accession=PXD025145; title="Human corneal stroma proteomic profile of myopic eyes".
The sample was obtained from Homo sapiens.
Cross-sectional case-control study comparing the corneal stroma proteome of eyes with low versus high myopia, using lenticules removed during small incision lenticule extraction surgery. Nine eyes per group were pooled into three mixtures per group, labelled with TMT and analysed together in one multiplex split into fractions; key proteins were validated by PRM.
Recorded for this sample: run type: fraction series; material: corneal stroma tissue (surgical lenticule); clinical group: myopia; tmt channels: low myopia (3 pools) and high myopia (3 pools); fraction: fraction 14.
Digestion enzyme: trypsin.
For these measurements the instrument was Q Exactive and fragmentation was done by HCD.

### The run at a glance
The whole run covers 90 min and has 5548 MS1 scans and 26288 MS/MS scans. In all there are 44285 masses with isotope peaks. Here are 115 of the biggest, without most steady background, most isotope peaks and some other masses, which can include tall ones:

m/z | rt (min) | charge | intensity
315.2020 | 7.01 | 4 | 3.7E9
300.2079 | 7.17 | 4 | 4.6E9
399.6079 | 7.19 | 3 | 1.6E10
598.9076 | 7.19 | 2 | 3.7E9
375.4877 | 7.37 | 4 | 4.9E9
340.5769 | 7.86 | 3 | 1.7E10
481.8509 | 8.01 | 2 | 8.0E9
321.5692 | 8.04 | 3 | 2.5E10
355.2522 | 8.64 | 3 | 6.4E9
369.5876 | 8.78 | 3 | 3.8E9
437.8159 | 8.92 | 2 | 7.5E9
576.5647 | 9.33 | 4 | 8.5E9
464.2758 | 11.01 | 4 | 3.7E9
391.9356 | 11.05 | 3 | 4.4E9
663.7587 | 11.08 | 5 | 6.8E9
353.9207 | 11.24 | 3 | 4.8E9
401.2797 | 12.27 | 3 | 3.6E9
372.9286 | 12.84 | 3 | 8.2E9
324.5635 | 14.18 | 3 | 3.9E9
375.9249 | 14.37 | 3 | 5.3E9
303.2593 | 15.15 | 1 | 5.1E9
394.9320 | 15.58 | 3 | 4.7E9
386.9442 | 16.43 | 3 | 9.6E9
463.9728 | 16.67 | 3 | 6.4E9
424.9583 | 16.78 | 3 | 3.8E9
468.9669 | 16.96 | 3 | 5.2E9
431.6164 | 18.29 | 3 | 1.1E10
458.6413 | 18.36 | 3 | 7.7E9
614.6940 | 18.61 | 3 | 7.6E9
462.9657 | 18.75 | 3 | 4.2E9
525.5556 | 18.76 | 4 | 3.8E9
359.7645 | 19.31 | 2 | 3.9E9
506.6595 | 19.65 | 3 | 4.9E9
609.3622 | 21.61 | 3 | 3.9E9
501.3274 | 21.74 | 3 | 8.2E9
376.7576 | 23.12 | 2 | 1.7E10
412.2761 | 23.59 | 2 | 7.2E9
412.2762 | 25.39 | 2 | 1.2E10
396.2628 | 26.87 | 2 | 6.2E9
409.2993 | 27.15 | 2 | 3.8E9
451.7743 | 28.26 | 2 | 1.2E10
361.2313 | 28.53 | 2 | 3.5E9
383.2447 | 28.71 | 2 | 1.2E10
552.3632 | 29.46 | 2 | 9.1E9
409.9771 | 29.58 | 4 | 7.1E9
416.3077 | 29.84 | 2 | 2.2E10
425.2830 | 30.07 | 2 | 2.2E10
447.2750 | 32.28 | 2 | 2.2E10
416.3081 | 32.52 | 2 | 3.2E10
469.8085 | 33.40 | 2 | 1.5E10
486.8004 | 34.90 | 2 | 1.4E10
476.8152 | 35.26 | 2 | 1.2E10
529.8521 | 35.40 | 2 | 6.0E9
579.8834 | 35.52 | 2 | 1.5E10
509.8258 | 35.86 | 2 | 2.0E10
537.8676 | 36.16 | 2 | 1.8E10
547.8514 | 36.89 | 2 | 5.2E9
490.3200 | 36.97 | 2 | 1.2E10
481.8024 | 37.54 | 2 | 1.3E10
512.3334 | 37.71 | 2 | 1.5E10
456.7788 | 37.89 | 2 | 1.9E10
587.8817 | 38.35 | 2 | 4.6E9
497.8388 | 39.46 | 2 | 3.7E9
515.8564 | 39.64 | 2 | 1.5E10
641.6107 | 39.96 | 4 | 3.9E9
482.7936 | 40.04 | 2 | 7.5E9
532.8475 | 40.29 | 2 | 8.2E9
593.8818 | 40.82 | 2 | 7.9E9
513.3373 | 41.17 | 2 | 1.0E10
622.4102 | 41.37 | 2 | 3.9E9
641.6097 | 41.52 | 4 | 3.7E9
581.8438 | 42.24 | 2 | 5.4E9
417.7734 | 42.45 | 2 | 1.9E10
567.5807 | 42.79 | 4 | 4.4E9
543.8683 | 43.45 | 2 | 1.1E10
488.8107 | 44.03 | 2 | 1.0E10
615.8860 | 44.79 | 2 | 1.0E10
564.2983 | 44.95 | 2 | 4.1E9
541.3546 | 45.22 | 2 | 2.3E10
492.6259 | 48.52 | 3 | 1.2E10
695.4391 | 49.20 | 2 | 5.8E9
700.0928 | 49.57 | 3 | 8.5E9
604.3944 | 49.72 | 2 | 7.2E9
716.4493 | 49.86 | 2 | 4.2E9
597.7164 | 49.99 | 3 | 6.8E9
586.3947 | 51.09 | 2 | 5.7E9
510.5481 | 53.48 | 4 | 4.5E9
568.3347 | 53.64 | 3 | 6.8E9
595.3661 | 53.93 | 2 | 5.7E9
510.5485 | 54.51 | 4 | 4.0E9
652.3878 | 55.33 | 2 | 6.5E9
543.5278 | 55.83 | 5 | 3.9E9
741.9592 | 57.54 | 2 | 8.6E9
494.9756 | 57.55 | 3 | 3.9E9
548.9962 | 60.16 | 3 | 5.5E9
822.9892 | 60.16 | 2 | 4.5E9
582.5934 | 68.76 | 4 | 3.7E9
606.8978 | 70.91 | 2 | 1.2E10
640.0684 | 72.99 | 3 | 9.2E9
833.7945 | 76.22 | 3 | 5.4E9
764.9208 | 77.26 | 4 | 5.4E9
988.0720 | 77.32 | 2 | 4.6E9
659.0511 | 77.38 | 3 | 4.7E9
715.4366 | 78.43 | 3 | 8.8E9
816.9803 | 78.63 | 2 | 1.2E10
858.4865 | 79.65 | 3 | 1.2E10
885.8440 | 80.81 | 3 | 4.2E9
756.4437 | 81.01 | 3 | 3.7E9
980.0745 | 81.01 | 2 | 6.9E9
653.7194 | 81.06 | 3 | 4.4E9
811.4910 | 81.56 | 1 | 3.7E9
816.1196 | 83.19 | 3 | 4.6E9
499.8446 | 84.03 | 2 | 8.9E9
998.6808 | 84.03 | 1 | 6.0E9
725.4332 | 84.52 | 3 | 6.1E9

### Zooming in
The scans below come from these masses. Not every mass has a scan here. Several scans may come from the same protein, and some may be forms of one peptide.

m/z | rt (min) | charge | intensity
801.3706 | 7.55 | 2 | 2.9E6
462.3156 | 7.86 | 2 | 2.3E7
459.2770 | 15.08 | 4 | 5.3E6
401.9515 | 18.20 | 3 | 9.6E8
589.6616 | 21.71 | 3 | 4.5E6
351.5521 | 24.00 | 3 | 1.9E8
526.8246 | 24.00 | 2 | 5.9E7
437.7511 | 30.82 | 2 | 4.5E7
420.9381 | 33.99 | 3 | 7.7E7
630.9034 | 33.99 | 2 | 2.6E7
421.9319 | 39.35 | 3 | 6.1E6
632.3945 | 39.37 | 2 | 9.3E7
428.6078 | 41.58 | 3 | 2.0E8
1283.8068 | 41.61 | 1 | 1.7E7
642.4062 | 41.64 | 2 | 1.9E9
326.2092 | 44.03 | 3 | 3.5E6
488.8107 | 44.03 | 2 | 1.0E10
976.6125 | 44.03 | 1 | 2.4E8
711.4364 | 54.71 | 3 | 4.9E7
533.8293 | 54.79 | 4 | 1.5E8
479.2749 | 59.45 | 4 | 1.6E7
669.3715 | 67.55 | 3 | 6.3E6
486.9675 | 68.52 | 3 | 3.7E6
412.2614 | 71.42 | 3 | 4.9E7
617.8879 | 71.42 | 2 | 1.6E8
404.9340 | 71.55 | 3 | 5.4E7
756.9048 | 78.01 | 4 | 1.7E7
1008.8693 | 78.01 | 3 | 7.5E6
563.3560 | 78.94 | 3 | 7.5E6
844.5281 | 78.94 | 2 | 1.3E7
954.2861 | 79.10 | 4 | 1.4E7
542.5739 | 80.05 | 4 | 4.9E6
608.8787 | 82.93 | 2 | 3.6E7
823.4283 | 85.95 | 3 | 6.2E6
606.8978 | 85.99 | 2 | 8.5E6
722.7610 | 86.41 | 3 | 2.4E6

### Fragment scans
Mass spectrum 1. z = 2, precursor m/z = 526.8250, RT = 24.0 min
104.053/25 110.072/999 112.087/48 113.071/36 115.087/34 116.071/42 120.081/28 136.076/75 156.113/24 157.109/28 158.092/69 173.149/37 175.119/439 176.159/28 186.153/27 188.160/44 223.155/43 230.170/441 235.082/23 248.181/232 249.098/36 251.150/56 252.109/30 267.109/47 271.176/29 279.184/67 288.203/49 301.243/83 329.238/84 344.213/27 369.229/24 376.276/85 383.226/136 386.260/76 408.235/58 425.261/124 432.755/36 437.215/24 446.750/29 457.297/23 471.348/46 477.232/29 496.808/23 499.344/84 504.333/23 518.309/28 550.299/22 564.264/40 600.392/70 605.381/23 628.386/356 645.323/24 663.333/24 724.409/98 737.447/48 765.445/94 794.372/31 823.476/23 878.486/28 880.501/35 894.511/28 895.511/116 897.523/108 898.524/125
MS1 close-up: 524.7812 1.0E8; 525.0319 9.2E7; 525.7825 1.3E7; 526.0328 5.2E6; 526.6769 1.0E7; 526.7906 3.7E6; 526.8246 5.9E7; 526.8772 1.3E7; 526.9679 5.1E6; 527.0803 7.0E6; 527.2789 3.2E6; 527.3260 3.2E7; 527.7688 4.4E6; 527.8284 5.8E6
Potential peptides:
* (tmt)-VGLEHLR - very high, 99%
Labelled peaks: y1 175.119; y2 288.203; y3 425.261; y6 724.409; b1 329.238; b2 386.260; b3 499.344; b4 628.386; b5 765.445; b5++ 383.226; y1-H2O 157.109; y1-NH3 158.092; y2-NH3 271.176; y3-NH3 408.235; a1 301.243; a3 471.348; a4 600.392; a5 737.447; parent-NH3++ 518.309; internal-HL-CO 223.155; internal-EH-H2O 249.098; internal-HL 251.150; internal-EH 267.109; internal-GLEH 437.215; imm H 110.072; imm R-NH3 112.087; tag ion 230.170

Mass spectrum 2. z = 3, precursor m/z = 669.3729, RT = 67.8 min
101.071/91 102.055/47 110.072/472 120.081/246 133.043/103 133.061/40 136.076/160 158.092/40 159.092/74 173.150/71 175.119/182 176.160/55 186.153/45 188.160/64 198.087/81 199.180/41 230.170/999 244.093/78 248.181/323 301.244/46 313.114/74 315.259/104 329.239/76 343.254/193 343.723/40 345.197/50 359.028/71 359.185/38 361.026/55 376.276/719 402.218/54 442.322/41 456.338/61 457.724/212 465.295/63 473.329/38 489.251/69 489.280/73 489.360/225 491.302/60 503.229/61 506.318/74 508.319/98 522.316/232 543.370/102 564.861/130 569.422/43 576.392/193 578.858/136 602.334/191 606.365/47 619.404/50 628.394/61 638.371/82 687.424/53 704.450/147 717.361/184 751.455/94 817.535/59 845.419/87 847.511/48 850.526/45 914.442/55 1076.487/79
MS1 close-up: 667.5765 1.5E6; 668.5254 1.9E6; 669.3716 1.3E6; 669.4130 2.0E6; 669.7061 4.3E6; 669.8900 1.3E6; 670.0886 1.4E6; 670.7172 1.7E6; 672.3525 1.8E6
Potential peptides:
* (tmt)-GDSIDQC(cam)ALIQSIK(tmt) - very high, 99%
Labelled peaks: y1 376.276; y2 489.360; y3 576.392; y4 704.450; y5 817.535; b2 402.218; b3 489.251; b4 602.334; b5 717.361; b6 845.419; b8 1076.487; y4-NH3 687.424; y4-H2O++ 343.723; imm Q 101.071; imm C(cam) 133.043; tag ion 230.170

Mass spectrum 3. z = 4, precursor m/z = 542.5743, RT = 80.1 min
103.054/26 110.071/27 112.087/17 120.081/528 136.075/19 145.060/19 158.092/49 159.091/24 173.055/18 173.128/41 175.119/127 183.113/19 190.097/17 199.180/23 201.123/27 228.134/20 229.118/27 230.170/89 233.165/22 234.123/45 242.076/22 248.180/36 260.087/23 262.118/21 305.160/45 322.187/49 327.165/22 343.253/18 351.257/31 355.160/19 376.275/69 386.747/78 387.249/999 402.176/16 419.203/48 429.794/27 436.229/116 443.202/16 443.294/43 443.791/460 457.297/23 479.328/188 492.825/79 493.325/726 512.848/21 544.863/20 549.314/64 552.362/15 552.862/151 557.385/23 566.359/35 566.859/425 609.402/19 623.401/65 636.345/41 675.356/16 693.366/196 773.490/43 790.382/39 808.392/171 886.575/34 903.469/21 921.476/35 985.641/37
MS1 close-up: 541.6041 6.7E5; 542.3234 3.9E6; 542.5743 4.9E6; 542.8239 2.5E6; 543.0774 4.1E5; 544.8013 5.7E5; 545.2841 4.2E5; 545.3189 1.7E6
Potential peptides:
* (tmt)-K(tmt)ADIVFLLDGSINFR picked at isotope +1 - very high, 99%
Labelled peaks: y1 175.119; y2 322.187; y3 436.229; y4 549.314; y5 636.345; y6 693.366; y7 808.392; y8 921.476; b3 773.490; b3++ 387.249; b4 886.575; b4++ 443.791; b5 985.641; b5++ 493.325; b6++ 566.859; b7++ 623.401; y1-NH3 158.092; y2-NH3 305.160; y3-NH3 419.203; y6-H2O 675.356; y7-H2O 790.382; y8-H2O 903.469; internal-GS 145.060; internal-DG 173.055; internal-SI-CO 173.128; internal-SI-H2O 183.113; internal-SI 201.123; internal-IN 228.134; internal-DI 229.118; internal-NF-CO 234.123; internal-DGS-H2O 242.076; internal-DGS 260.087; internal-NF 262.118; imm R-NH3 112.087; imm F 120.081; tag ion 230.170

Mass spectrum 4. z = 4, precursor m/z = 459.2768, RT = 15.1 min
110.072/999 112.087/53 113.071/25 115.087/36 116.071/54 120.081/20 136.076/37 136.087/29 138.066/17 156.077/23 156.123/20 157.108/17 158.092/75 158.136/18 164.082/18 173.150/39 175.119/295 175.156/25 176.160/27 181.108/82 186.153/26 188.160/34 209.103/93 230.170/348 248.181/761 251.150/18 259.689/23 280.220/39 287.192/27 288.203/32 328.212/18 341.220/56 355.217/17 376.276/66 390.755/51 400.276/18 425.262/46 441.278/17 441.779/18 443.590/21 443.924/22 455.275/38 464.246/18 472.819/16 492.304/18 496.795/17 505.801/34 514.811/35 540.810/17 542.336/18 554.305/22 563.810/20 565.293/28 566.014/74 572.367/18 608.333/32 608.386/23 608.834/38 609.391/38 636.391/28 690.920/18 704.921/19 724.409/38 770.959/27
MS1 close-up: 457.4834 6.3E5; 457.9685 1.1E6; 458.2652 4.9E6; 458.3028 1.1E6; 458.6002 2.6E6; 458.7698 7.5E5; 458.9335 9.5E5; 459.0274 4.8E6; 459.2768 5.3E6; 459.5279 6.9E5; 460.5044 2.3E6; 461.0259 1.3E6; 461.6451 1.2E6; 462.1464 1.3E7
Potential peptides:
* (tmt)-HANTK(tmt)VGLEHLR picked at isotope +1 - moderate, 70%
Labelled peaks: y1 175.119; y2 288.203; y3 425.262; y4 554.305; y6 724.409; b9++ 704.921; y1-H2O 157.108; y1-NH3 158.092; imm H 110.072; imm R-NH3 112.087; tag ion 230.170

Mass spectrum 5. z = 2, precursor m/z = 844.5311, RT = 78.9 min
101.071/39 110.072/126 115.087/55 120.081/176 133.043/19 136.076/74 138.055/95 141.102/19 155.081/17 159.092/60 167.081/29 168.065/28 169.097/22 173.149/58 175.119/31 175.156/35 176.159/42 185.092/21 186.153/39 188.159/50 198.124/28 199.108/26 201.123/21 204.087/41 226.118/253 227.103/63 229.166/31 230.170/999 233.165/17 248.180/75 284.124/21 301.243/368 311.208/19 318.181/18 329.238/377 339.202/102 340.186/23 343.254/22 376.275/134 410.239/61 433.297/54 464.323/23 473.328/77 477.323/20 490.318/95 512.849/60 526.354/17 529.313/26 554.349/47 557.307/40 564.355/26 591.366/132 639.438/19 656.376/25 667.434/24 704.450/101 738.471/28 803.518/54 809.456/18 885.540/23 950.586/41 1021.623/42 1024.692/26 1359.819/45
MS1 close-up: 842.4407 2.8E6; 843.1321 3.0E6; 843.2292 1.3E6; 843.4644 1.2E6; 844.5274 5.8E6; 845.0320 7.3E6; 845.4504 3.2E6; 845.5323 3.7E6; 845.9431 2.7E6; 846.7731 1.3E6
Potential peptides:
* (tmt)-VPQIAFVITGGK(tmt) - very high, 99%
Labelled peaks: y1 376.275; y2 433.297; y3 490.318; y4 591.366; y5 704.450; y6 803.518; y7 950.586; y8 1021.623; y11 1359.819; b1 329.238; b3 554.349; b4 667.434; b5 738.471; b6 885.540; a1 301.243; a3 526.354; a4 639.438; internal-AFV 318.181; internal-PQI 339.202; internal-PQIA 410.239; internal-PQIAF 557.307; internal-PQIAFV 656.376; imm Q 101.071; imm F 120.081; tag ion 230.170

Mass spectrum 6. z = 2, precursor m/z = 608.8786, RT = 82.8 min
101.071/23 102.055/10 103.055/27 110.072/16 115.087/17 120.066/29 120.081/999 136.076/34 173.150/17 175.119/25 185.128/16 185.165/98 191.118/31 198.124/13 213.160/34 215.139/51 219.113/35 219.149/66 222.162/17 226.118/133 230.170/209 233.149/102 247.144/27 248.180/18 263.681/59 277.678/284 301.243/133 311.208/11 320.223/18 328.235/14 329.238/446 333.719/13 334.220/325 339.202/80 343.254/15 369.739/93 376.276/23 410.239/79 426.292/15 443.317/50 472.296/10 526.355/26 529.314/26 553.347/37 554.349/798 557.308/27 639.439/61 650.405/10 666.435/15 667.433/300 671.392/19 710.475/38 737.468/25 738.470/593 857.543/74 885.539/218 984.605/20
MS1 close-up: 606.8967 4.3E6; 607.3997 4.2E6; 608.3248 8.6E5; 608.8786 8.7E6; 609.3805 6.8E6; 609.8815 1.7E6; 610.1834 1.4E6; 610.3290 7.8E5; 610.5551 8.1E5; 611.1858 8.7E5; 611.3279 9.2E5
Relative to scan 5, this peptide measures about 471.31 Da lighter. Shared peaks include that scan's b1, b3, b4, b5 and b6. Shifted by that mass: that scan's y4 to 120.066 (y1 here), y5 to 233.149 (y2 here).
Potential peptides:
* (tmt)-VPQIAFVIT - very high, 99%
Labelled peaks: y1 120.066; y2 233.149; b1 329.238; b2 426.292; b3 554.349; b4 667.433; b5 738.470; b6 885.539; b7 984.605; y1-H2O 102.055; y2-H2O 215.139; b4-NH3 650.405; a1 301.243; a3 526.355; a4 639.439; a5 710.475; a6 857.543; internal-IA 185.128; internal-VI-CO 185.165; internal-AF-CO 191.118; internal-PQ-CO 198.124; internal-VI 213.160; internal-AF 219.113; internal-FV-CO 219.149; internal-PQ 226.118; internal-FV 247.144; internal-PQI 339.202; internal-PQIA 410.239; internal-PQIAF 557.308; imm Q 101.071; imm F 120.081; tag ion 230.170

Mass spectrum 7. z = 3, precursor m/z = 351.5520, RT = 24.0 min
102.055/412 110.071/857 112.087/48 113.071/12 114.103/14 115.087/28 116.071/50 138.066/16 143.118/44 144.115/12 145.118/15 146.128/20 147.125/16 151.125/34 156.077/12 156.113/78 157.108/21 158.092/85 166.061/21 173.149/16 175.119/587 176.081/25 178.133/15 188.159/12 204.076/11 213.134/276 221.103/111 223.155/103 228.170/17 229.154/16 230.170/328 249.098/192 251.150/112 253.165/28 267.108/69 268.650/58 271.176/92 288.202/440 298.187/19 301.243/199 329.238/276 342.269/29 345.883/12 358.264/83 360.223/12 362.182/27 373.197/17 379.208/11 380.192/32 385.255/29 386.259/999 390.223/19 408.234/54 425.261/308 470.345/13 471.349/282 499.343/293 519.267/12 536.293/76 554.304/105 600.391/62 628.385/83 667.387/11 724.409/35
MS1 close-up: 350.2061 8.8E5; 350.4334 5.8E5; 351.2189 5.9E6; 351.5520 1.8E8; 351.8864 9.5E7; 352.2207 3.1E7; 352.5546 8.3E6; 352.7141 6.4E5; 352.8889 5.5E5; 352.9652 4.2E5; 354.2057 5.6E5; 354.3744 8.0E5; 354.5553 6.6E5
Same neutral mass as scan 1, at another charge and at about the same time. Recurring here: scan 1's b1, b2, b3, b4, y1, y2, y3 and y6.
Potential peptides:
* (tmt)-VGLEHLR - very high, 99%
Labelled peaks: y1 175.119; y2 288.202; y3 425.261; y3++ 213.134; y4 554.304; y5 667.387; y6 724.409; b1 329.238; b2 386.259; b3 499.343; b4 628.385; y1-H2O 157.108; y1-NH3 158.092; y2-NH3 271.176; y3-NH3 408.234; y4-H2O 536.293; y4-H2O++ 268.650; a1 301.243; a2 358.264; a3 471.349; a4 600.391; internal-HL-CO 223.155; internal-EH-H2O 249.098; internal-HL 251.150; internal-EH 267.108; internal-LEH-H2O 362.182; internal-LEH 380.192; imm E 102.055; imm H 110.071; imm R-NH3 112.087; tag ion 230.170

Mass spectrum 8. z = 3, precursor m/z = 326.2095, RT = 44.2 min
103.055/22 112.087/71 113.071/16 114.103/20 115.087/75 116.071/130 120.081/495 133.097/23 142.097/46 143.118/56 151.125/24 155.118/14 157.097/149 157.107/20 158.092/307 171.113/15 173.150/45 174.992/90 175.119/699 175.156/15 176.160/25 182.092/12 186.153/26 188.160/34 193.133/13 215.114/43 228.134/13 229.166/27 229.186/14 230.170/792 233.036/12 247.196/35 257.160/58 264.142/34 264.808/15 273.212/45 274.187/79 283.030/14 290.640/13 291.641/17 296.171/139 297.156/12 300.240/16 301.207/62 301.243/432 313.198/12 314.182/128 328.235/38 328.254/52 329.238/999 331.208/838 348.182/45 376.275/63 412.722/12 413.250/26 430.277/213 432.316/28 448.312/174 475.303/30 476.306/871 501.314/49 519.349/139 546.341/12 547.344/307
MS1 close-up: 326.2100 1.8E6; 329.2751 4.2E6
Potential peptides:
* (tmt)-VFAVGVR - very high, 99%
Labelled peaks: y1 175.119; y2 274.187; y3 331.208; y4 430.277; y5 501.314; b1 329.238; b2 476.306; b3 547.344; y1-H2O 157.107; y1-NH3 158.092; y2-NH3 257.160; y3-H2O 313.198; y3-NH3 314.182; y4-NH3 413.250; a1 301.243; a2 448.312; a3 519.349; internal-AV-CO 143.118; internal-VG 157.097; internal-AV 171.113; internal-AVG 228.134; imm R-NH3 112.087; imm F 120.081; tag ion 230.170

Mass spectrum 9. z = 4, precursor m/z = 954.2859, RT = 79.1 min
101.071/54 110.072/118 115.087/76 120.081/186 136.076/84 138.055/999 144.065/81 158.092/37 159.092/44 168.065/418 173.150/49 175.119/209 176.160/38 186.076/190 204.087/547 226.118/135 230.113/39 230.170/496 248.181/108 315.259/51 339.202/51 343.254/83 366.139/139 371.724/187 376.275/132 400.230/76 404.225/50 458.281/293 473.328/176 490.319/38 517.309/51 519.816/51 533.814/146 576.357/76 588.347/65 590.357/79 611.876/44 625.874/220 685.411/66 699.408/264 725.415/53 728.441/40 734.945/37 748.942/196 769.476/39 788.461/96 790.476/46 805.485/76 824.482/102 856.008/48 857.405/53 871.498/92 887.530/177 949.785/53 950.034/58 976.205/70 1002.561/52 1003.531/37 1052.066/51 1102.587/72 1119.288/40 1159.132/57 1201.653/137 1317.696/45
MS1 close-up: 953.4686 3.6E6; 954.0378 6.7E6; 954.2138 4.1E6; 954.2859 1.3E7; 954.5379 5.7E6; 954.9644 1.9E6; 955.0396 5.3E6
Potential peptides:
* (tmt)-LDQRVPQIAFVITGGK(tmt)SVEDAQDVSLALTQR picked at isotope +1 - very high, 99%
Labelled peaks: y1 175.119; y3 404.225; y4 517.309; y5 588.347; y7 788.461; y8 887.530; y9 1002.561; y11 1201.653; y18++ 1052.066; y19++ 1102.587; y20++ 1159.132; y29+++ 1119.288; b1 343.254; b2 458.281; b4++ 371.724; b7++ 533.814; b8++ 590.357; b9++ 625.874; b10++ 699.408; b11++ 748.942; b12++ 805.485; b13++ 856.008; b20+++ 871.498; b23+++ 976.205; y1-NH3 158.092; b4-NH3 725.415; b5-NH3 824.482; a1 315.259; parent-NH3++++ 949.785; internal-PQ 226.118; internal-TQ 230.113; internal-PQI 339.202; imm Q 101.071; imm F 120.081; tag ion 230.170; parent-NH3++++ isotope 950.034

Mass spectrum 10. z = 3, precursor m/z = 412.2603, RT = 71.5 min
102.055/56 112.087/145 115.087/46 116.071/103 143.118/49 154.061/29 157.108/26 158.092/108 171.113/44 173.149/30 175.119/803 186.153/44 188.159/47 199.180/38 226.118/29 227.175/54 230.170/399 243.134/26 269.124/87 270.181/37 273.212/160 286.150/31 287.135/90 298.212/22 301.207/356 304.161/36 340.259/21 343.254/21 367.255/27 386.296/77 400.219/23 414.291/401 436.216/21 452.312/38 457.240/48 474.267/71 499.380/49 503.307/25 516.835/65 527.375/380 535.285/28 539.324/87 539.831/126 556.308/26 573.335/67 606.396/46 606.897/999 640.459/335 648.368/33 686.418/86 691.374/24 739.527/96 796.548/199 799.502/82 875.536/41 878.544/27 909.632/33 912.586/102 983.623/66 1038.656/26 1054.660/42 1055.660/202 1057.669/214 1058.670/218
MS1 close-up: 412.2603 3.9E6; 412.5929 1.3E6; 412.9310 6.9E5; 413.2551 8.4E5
Potential peptides:
* (tmt)-ALILVGLER plus a sodium ion in place of a proton (+21.982 Da), site not determined - high, 90%
Labelled peaks: y1 175.119; b1 301.207; b2 414.291; b3 527.375; b4 640.459; b5 739.527; b6 796.548; b7 909.632; y1-H2O 157.108; y1-NH3 158.092; y6-NH3 691.374; a1 273.212; a2 386.296; a3 499.380; internal-GL-CO 143.118; internal-GL 171.113; internal-LI-CO 199.180; internal-LI 227.175; internal-LVG 270.181; internal-LIL 340.259; imm R-NH3 112.087; tag ion 230.170

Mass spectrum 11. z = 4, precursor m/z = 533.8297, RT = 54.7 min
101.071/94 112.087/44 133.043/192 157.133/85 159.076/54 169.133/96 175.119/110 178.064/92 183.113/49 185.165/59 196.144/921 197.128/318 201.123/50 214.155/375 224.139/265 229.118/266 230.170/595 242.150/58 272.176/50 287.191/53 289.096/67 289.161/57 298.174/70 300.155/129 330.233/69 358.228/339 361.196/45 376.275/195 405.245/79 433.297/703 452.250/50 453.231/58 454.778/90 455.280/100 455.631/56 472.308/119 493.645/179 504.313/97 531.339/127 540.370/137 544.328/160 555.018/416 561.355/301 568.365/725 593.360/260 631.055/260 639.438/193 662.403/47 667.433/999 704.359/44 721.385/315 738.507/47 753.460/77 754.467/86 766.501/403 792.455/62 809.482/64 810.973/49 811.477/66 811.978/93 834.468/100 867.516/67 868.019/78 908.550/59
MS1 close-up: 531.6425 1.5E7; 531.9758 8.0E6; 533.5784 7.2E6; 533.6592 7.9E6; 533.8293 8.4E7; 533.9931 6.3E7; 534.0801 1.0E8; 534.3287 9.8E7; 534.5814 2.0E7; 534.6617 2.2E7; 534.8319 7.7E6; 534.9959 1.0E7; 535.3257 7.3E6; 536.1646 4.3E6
Potential peptides:
* QIIDAINK(tmt)VVYK(tmt)GGR - very high, 99%
Labelled peaks: y1 175.119; y3 289.161; y5 809.482; y5++ 405.245; y6 908.550; y6++ 454.778; y7++ 504.313; y8+++ 455.631; y9+++ 493.645; y10+++ 531.339; y11+++ 555.018; y12+++ 593.360; y13+++ 631.055; b2 242.150; y5-NH3 792.455; b2-H2O 224.139; b4-H2O 452.250; b4-NH3 453.231; a1 101.071; a2 214.155; internal-IDA 300.155; internal-K(tmt)GG 472.308; imm R-NH3 112.087; tag ion 230.170; y6++ isotope 455.280

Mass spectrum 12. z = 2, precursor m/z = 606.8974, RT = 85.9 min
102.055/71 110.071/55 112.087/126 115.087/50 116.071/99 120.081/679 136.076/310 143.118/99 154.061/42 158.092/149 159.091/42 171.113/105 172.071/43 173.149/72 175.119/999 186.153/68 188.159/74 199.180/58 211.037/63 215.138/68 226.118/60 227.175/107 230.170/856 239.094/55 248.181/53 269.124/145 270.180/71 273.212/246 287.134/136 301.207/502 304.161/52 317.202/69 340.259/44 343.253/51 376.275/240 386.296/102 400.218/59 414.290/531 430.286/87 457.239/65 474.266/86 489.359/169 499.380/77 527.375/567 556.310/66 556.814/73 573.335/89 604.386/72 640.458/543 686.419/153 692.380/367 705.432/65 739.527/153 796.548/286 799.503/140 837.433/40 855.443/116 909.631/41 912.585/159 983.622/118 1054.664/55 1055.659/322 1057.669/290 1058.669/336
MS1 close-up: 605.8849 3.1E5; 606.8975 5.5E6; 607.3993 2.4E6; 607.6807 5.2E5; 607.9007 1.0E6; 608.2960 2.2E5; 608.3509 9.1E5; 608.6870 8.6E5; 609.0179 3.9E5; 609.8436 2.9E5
Compared with scan 10, the neutral mass is about 21.98 Da lighter. Shared peaks include scan 10's b1, b2, b3, b4, b5, b6, b7 and y1.
Potential peptides:
* (tmt)-ALILVGLER - very high, 99%
Labelled peaks: y1 175.119; y2 304.161; y4 474.266; y5 573.335; y6 686.419; y7 799.503; y8 912.585; b1 301.207; b2 414.290; b3 527.375; b4 640.458; b5 739.527; b6 796.548; b7 909.631; y1-NH3 158.092; y2-NH3 287.134; y3-NH3 400.218; y4-NH3 457.239; y5-NH3 556.310; a1 273.212; a2 386.296; a3 499.380; internal-GL-CO 143.118; internal-GL 171.113; internal-LI-CO 199.180; internal-LI 227.175; internal-LVG 270.180; internal-LIL 340.259; imm E 102.055; imm R-NH3 112.087; tag ion 230.170

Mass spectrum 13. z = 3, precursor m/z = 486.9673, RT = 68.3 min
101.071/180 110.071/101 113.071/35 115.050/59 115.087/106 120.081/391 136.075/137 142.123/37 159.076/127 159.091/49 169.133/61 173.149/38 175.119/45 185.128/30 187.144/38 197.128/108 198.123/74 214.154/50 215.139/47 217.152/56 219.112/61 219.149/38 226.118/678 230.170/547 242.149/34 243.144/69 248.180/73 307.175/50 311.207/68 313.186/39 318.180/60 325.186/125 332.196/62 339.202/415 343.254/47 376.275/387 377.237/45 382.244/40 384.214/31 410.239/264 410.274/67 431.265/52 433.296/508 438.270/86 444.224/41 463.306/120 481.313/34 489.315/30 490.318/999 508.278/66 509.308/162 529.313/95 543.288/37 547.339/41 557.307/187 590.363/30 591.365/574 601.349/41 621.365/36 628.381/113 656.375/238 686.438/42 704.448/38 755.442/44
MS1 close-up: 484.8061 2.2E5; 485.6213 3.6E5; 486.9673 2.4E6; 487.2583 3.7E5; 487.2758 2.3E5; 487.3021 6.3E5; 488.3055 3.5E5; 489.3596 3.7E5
Compared with scan 5, this peptide measures about 229.17 Da lighter. Recurring here: that scan's y1, y2, y3, y4 and y5. Moved by the same mass: scan 5's b3 to 325.186, b4 to 438.270, b5 to 509.308, b6 to 656.375.
Potential peptides:
* VPQIAFVITGGK(tmt) - very high, 99%
Labelled peaks: y1 376.275; y2 433.296; y2++ 217.152; y3 490.318; y4 591.365; y5 704.448; b2 197.128; b3 325.186; b4 438.270; b5 509.308; b6 656.375; b7 755.442; y5-H2O 686.438; b3-H2O 307.175; a2 169.133; a4 410.274; a5 481.313; a6 628.381; internal-GG 115.050; internal-TG 159.076; internal-IA 185.128; internal-IT-CO 187.144; internal-PQ-CO 198.123; internal-QI-CO 214.154; internal-IT 215.139; internal-AF 219.112; internal-PQ 226.118; internal-QI 242.149; internal-QIA 313.186; internal-AFV 318.180; internal-IAF 332.196; internal-PQI 339.202; internal-PQIA 410.239; internal-IAFV 431.265; internal-PQIAF 557.307; imm Q 101.071; imm F 120.081; tag ion 230.170

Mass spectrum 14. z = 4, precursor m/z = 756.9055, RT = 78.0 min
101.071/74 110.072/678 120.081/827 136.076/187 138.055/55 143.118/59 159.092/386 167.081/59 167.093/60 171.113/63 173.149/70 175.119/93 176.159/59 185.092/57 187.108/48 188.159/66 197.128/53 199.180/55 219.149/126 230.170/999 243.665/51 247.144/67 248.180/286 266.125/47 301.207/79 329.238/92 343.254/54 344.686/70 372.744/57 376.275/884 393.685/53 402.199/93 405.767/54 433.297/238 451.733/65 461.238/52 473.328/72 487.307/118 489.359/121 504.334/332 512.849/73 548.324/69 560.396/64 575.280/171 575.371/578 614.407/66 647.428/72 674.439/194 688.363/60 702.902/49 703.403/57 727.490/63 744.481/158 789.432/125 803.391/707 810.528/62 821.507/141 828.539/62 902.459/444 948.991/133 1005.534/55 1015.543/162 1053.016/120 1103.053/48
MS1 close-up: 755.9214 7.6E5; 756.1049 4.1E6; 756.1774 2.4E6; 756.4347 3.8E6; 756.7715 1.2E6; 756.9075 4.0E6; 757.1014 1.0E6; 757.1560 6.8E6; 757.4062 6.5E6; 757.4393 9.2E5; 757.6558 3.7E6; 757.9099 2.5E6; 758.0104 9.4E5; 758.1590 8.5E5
Potential peptides:
* (tmt)-AC(cam)NLDVILGFDGSRDQNVFVAQK(tmt) - very high, 99%
Labelled peaks: y1 376.275; y2 504.334; y3 575.371; y4 674.439; y5 821.507; y12++ 789.432; y15++ 948.991; y16++ 1005.534; b1 301.207; b2 461.238; b3 575.280; b4 688.363; b5 803.391; b6 902.459; b7 1015.543; b17++ 1053.016; y2-NH3 487.307; internal-LG-CO 143.118; internal-LG 171.113; internal-VF-CO 219.149; internal-VF 247.144; imm Q 101.071; imm F 120.081; tag ion 230.170

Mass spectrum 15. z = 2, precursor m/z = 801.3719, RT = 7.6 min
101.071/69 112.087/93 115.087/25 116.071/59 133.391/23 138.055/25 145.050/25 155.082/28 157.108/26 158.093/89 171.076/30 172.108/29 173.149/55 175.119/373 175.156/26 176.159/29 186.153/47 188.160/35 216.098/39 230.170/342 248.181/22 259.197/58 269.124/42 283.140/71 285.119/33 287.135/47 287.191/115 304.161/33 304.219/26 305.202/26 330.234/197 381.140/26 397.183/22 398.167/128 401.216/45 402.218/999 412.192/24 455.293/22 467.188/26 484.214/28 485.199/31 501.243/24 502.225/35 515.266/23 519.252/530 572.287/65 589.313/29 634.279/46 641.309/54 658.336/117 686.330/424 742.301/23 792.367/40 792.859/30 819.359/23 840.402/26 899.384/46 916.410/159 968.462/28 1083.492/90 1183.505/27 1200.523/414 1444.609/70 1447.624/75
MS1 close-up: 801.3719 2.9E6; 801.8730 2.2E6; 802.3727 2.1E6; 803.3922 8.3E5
Potential peptides:
* (tmt)-GDP(ox)GNPGQDSQER - high, 90%
Labelled peaks: y1 175.119; y2 304.161; y4 519.252; y5 634.279; y7 819.359; y8 916.410; y11 1200.523; b1 287.191; b2 402.218; b3 515.266; b4 572.287; b5 686.330; b7 840.402; b8 968.462; b9 1083.492; y1-H2O 157.108; y1-NH3 158.093; y2-NH3 287.135; y4-H2O 501.243; y4-NH3 502.225; y8-NH3 899.384; y11-NH3 1183.505; a1 259.197; a5 658.336; parent-H2O++ 792.367; parent-NH3++ 792.859; internal-PG 155.082; internal-P(ox)G 171.076; internal-SQ 216.098; internal-GNP 269.124; internal-PGQ 283.140; internal-P(ox)GN 285.119; internal-NPGQ 397.183; internal-PGQD 398.167; internal-PGQDS 485.199; imm Q 101.071; imm R-NH3 112.087; tag ion 230.170

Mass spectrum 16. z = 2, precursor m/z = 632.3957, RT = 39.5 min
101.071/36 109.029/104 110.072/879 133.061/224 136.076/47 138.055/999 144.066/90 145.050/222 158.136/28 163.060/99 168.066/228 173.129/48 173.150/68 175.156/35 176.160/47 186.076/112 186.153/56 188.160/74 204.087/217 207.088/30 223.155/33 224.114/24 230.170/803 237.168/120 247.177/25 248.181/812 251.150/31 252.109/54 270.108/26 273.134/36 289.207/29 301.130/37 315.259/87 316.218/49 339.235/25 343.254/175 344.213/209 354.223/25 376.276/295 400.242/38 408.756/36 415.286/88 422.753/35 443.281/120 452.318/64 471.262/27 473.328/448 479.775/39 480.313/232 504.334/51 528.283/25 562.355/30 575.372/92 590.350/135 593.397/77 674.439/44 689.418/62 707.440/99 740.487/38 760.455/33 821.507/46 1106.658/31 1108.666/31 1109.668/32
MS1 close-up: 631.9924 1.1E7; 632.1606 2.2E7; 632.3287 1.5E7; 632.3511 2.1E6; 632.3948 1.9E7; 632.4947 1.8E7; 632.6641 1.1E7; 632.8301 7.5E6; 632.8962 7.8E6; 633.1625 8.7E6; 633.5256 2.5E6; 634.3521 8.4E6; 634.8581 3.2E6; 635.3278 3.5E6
Relative to scan 14, this peptide measures about 1760.82 Da lighter. Recurring here: scan 14's y1, y2, y3, y4 and y5.
Potential peptides:
* (tmt)-NVFVAQK(tmt) - high, 85%
Labelled peaks: y1 376.276; y2 504.334; y3 575.372; y4 674.439; y5 821.507; b1 344.213; b2 443.281; b3 590.350; b4 689.418; b5 760.455; a1 316.218; a2 415.286; a3 562.355; imm Q 101.071; tag ion 230.170

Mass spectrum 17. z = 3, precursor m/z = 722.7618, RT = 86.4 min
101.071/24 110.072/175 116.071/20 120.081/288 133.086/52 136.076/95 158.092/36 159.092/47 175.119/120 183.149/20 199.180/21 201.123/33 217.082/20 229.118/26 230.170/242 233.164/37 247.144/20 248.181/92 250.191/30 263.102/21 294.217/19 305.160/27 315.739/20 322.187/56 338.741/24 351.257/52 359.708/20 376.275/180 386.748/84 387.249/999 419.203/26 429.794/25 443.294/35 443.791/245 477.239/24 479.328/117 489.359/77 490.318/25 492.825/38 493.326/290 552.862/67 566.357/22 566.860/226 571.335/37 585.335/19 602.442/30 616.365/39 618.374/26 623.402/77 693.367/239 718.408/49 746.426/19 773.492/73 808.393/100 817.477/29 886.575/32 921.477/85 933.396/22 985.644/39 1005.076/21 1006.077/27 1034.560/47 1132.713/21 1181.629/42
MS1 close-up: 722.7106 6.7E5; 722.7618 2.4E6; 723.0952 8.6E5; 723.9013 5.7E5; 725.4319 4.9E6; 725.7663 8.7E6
Potential peptides:
* (tmt)-K(tmt)ADIVFLLDGSINFR - very high, 99%
Labelled peaks: y1 175.119; y2 322.187; y6 693.367; y7 808.393; y8 921.477; y9 1034.560; y10 1181.629; b1++ 294.217; b3 773.492; b3++ 387.249; b4 886.575; b4++ 443.791; b5 985.644; b5++ 493.326; b6 1132.713; b6++ 566.860; b7++ 623.402; y1-NH3 158.092; y2-NH3 305.160; y3-NH3 419.203; internal-SI 201.123; internal-DI 229.118; internal-VF 247.144; imm F 120.081; tag ion 230.170

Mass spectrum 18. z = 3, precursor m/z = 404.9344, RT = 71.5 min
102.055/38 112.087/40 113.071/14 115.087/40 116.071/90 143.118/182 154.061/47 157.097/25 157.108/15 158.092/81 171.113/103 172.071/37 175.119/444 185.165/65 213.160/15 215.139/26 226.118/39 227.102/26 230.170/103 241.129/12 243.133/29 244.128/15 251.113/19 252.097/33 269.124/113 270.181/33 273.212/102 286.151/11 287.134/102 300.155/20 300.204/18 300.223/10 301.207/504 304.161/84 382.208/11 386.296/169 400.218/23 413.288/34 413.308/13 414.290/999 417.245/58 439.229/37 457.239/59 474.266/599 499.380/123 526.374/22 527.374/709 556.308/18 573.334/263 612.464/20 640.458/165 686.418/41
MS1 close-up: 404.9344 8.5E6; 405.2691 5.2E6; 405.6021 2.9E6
The same neutral mass as scan 12, at another charge, but 14 min earlier. Shared peaks include that scan's b2, b3, b4, y1, y2, y4, y5 and y6.
Potential peptides:
* (tmt)-ALILVGLER - very high, 99%
Labelled peaks: y1 175.119; y2 304.161; y3 417.245; y4 474.266; y5 573.334; y6 686.418; b1 301.207; b2 414.290; b3 527.374; b4 640.458; y1-H2O 157.108; y1-NH3 158.092; y2-H2O 286.151; y2-NH3 287.134; y3-NH3 400.218; y4-NH3 457.239; y5-NH3 556.308; a1 273.212; a2 386.296; a3 499.380; a4 612.464; internal-GL-CO 143.118; internal-VG 157.097; internal-GL 171.113; internal-LV-CO 185.165; internal-LV 213.160; internal-LE-CO 215.139; internal-LE 243.133; internal-LVG 270.181; internal-GLE 300.155; imm E 102.055; imm R-NH3 112.087; tag ion 230.170

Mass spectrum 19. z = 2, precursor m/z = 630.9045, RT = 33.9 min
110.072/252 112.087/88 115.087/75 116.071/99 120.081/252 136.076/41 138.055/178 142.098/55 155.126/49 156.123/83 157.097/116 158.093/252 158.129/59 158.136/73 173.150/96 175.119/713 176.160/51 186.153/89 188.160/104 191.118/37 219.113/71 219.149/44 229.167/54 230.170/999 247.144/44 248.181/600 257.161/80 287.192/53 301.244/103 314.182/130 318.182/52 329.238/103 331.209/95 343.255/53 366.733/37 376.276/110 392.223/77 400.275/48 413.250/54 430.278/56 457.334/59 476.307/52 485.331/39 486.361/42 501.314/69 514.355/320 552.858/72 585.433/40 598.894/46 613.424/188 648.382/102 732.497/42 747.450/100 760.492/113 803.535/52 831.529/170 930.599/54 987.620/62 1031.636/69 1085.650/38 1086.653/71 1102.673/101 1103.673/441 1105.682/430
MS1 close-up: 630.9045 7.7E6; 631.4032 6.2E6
Relative to scan 8, this peptide measures about 284.19 Da heavier. Shared peaks include scan 8's y1, y3, y4 and y5. Shifted by that mass: that scan's b1 to 613.424 (b4 here), b2 to 760.492 (b5 here), b3 to 831.529 (b6 here).
Potential peptides:
* GVK(tmt)VFAVGVR - very high, 99%
Labelled peaks: y1 175.119; y3 331.209; y4 430.278; y5 501.314; y6 648.382; y7 747.450; y8++ 552.858; b2 157.097; b3 514.355; b4 613.424; b5 760.492; b6 831.529; b7 930.599; b8 987.620; y1-NH3 158.093; y2-NH3 257.161; y3-NH3 314.182; y4-NH3 413.250; a3 486.361; a5 732.497; a6 803.535; internal-VFA 318.182; imm R-NH3 112.087; imm F 120.081; tag ion 230.170

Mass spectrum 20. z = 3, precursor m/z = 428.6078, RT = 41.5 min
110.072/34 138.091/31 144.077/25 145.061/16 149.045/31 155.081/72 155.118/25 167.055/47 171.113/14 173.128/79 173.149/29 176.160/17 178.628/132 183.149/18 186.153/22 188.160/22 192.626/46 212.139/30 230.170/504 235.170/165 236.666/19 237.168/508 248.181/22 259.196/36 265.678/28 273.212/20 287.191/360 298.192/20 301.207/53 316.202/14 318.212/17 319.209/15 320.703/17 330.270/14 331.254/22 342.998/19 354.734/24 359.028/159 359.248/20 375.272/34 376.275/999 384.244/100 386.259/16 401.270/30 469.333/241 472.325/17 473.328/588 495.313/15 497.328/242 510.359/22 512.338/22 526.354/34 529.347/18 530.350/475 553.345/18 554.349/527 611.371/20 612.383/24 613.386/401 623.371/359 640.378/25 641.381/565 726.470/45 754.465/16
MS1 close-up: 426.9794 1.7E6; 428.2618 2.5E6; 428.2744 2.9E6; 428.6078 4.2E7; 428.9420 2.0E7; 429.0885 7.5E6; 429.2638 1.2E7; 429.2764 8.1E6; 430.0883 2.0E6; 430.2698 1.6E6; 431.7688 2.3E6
Potential peptides:
* (tmt)-GPIGSIGPK(tmt) - very high, 99%
Labelled peaks: y1 376.275; y2 473.328; y2++ 237.168; y3 530.350; y3++ 265.678; b1 287.191; b2 384.244; b3 497.328; b4 554.349; b5 641.381; b6 754.465; y1-NH3 359.248; y3-H2O 512.338; b5-H2O 623.371; a1 259.196; a3 469.333; a4 526.354; a5 613.386; a6 726.470; internal-GS 145.061; internal-GP 155.081; internal-IG 171.113; tag ion 230.170

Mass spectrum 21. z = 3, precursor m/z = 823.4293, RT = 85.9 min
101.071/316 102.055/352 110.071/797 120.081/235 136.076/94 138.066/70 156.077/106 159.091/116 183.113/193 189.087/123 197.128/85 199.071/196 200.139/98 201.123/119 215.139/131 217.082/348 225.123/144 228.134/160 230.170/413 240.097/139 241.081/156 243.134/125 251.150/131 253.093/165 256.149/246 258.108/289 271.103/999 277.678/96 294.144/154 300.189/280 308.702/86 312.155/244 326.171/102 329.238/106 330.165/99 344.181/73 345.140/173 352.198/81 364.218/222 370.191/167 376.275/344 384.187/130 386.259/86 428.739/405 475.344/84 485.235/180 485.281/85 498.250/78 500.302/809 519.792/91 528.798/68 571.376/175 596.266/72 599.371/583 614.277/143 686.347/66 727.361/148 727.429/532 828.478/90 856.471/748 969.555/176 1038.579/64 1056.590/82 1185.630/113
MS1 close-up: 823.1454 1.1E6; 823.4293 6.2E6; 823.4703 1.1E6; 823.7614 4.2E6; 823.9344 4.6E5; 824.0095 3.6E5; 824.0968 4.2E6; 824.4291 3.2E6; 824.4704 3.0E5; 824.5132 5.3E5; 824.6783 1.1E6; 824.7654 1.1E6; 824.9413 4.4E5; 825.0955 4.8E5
Potential peptides:
* (tmt)-VGNVQELSELSEQVLETLHD - very high, 99%
Labelled peaks: y2 271.103; y3 384.187; y4 485.235; y5 614.277; y6 727.361; b1 329.238; b2 386.259; b3 500.302; b4 599.371; b5 727.429; b6 856.471; b7 969.555; b8 1056.590; b9 1185.630; y2-H2O 253.093; y5-H2O 596.266; b8-H2O 1038.579; a4 571.376; a6 828.478; internal-LS-H2O 183.113; internal-SE-CO 189.087; internal-TL-H2O 197.128; internal-SE-H2O 199.071; internal-VQ-CO 200.139; internal-LS 201.123; internal-TL 215.139; internal-SE 217.082; internal-EL-H2O 225.123; internal-VQ 228.134; internal-QE-H2O 240.097; internal-EL 243.134; internal-LH 251.150; internal-QE 258.108; internal-ELS-H2O 312.155; internal-LET-H2O 326.171; internal-ELS 330.165; internal-LET 344.181; internal-SEQ 345.140; internal-TLH 352.198; imm Q 101.071; imm E 102.055; imm H 110.071; tag ion 230.170

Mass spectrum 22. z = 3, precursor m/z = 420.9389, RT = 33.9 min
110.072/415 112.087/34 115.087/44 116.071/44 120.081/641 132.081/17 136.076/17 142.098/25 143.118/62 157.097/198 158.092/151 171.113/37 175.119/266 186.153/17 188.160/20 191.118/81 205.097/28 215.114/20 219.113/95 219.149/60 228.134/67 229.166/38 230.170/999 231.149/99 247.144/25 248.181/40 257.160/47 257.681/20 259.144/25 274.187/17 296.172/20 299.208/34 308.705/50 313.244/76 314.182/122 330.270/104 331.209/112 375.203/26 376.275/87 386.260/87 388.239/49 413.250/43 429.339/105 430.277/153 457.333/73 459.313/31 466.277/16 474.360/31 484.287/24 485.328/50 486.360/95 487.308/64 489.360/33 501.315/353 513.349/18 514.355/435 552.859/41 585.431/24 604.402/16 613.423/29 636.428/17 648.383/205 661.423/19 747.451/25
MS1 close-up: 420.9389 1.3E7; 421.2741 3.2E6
The same neutral mass as scan 19, at another charge and at about the same time. Recurring here: that scan's b4, y1, y3, y4, y5, y6, y7 and y8++.
Potential peptides:
* GVK(tmt)VFAVGVR - very high, 99%
Labelled peaks: y1 175.119; y2 274.187; y3 331.209; y4 430.277; y5 501.315; y6 648.383; y7 747.451; y8++ 552.859; b2 157.097; b3 514.355; b3++ 257.681; b4 613.423; y1-NH3 158.092; y2-NH3 257.160; y3-NH3 314.182; y4-NH3 413.250; y5-NH3 484.287; a3 486.360; a4 585.431; internal-AV-CO 143.118; internal-AV 171.113; internal-FA-CO 191.118; internal-FA 219.113; internal-VF-CO 219.149; internal-AVG 228.134; internal-VF 247.144; internal-FAVG 375.203; internal-VK(tmt)-CO 429.339; internal-VK(tmt) 457.333; internal-K(tmt)VF 604.402; imm R-NH3 112.087; imm F 120.081; tag ion 230.170

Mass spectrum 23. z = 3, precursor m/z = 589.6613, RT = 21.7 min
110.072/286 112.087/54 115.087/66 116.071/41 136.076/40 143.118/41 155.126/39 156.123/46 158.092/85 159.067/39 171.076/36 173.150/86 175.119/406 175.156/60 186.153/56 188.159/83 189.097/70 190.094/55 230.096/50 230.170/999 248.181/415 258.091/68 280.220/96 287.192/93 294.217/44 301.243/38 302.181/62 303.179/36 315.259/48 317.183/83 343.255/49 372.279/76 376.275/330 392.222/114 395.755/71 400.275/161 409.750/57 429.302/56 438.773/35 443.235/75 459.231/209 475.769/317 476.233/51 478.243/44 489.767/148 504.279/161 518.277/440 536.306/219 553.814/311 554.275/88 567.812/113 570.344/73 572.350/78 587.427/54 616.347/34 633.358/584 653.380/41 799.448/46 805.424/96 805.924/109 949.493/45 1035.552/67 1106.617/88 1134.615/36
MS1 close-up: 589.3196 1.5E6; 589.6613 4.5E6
Potential peptides:
* (tmt)-K(tmt)AC(cam)C(cam)GVPC(cam)K(tmt) - very high, 99%
Labelled peaks: y1 376.275; y2 536.306; y3 633.358; y3++ 317.183; b1 587.427; b1++ 294.217; b3++ 409.750; b4++ 489.767; b5 1035.552; b5++ 518.277; b6 1134.615; b6++ 567.812; a6 1106.617; tag ion 230.170

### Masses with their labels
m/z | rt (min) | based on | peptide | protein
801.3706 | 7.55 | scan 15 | (tmt)-GDP(ox)GNPGQDSQER | COL6A3
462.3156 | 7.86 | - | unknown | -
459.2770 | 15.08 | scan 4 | (tmt)-HANTK(tmt)VGLEHLR picked at isotope +1 (uncertain) | COL6A3, if the peptide is right
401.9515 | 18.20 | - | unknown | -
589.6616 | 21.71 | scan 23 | (tmt)-K(tmt)AC(cam)C(cam)GVPC(cam)K(tmt) | COL6A3
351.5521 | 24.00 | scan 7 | (tmt)-VGLEHLR | COL6A3
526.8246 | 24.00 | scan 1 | (tmt)-VGLEHLR | COL6A3
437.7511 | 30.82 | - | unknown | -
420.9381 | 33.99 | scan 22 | GVK(tmt)VFAVGVR | COL6A3
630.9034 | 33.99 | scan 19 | GVK(tmt)VFAVGVR | COL6A3
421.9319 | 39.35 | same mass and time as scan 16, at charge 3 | (tmt)-NVFVAQK(tmt) | COL6A3
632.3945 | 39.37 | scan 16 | (tmt)-NVFVAQK(tmt) | COL6A3
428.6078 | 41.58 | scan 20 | (tmt)-GPIGSIGPK(tmt) | COL6A3
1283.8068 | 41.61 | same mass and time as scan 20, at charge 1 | (tmt)-GPIGSIGPK(tmt) | COL6A3
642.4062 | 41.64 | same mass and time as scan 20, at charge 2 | (tmt)-GPIGSIGPK(tmt) | COL6A3
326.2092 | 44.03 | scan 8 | (tmt)-VFAVGVR | COL6A3 (or a close relative)
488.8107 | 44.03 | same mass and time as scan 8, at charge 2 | (tmt)-VFAVGVR | COL6A3 (or a close relative)
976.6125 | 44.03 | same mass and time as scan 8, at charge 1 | (tmt)-VFAVGVR | COL6A3 (or a close relative)
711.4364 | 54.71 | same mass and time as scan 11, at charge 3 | QIIDAINK(tmt)VVYK(tmt)GGR | COL6A3
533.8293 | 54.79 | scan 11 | QIIDAINK(tmt)VVYK(tmt)GGR | COL6A3
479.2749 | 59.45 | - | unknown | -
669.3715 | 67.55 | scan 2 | (tmt)-GDSIDQC(cam)ALIQSIK(tmt) | COL6A3
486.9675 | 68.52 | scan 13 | VPQIAFVITGGK(tmt) | COL6A3
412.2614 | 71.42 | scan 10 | (tmt)-ALILVGLER with a sodium ion in place of a proton (+21.982 Da) (unlocalised) | COL6A3
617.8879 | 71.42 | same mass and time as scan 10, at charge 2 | (tmt)-ALILVGLER with a sodium ion in place of a proton (+21.982 Da) (unlocalised) | COL6A3
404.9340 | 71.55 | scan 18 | (tmt)-ALILVGLER | COL6A3
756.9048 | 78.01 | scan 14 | (tmt)-AC(cam)NLDVILGFDGSRDQNVFVAQK(tmt) | COL6A3
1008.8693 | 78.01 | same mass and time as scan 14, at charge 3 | (tmt)-AC(cam)NLDVILGFDGSRDQNVFVAQK(tmt) | COL6A3
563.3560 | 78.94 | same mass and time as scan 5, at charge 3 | (tmt)-VPQIAFVITGGK(tmt) | COL6A3
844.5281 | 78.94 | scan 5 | (tmt)-VPQIAFVITGGK(tmt) | COL6A3
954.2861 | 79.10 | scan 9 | (tmt)-LDQRVPQIAFVITGGK(tmt)SVEDAQDVSLALTQR picked at isotope +1 | COL6A3
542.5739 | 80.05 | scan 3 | (tmt)-K(tmt)ADIVFLLDGSINFR picked at isotope +1 | COL6A3
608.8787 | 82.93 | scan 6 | (tmt)-VPQIAFVIT | COL6A3
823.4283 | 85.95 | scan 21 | (tmt)-VGNVQELSELSEQVLETLHD | COL6A3
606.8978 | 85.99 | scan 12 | (tmt)-ALILVGLER | COL6A3
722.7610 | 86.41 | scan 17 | (tmt)-K(tmt)ADIVFLLDGSINFR | COL6A3

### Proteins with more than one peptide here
- Scans 1, 2, 3, 5, 6, 7, 8, 9, 10, 11, 12, 13, 14, 15, 16, 17, 18, 19, 20, 21, 22 and 23: 16 peptides of Collagen alpha-3(VI) chain (COL6A3, P12111). These scans cover residues 1637-1651, 1701-1715, 1721-1727, 1739-1779, 1799-1818, 1834-1856, 1976-1984, 2027-2035, 2044-2052, 2155-2167 and 2371-2384 of its 3177 residues. 1 of the peptides could also come from a close relative. Scan 4 may belong here too.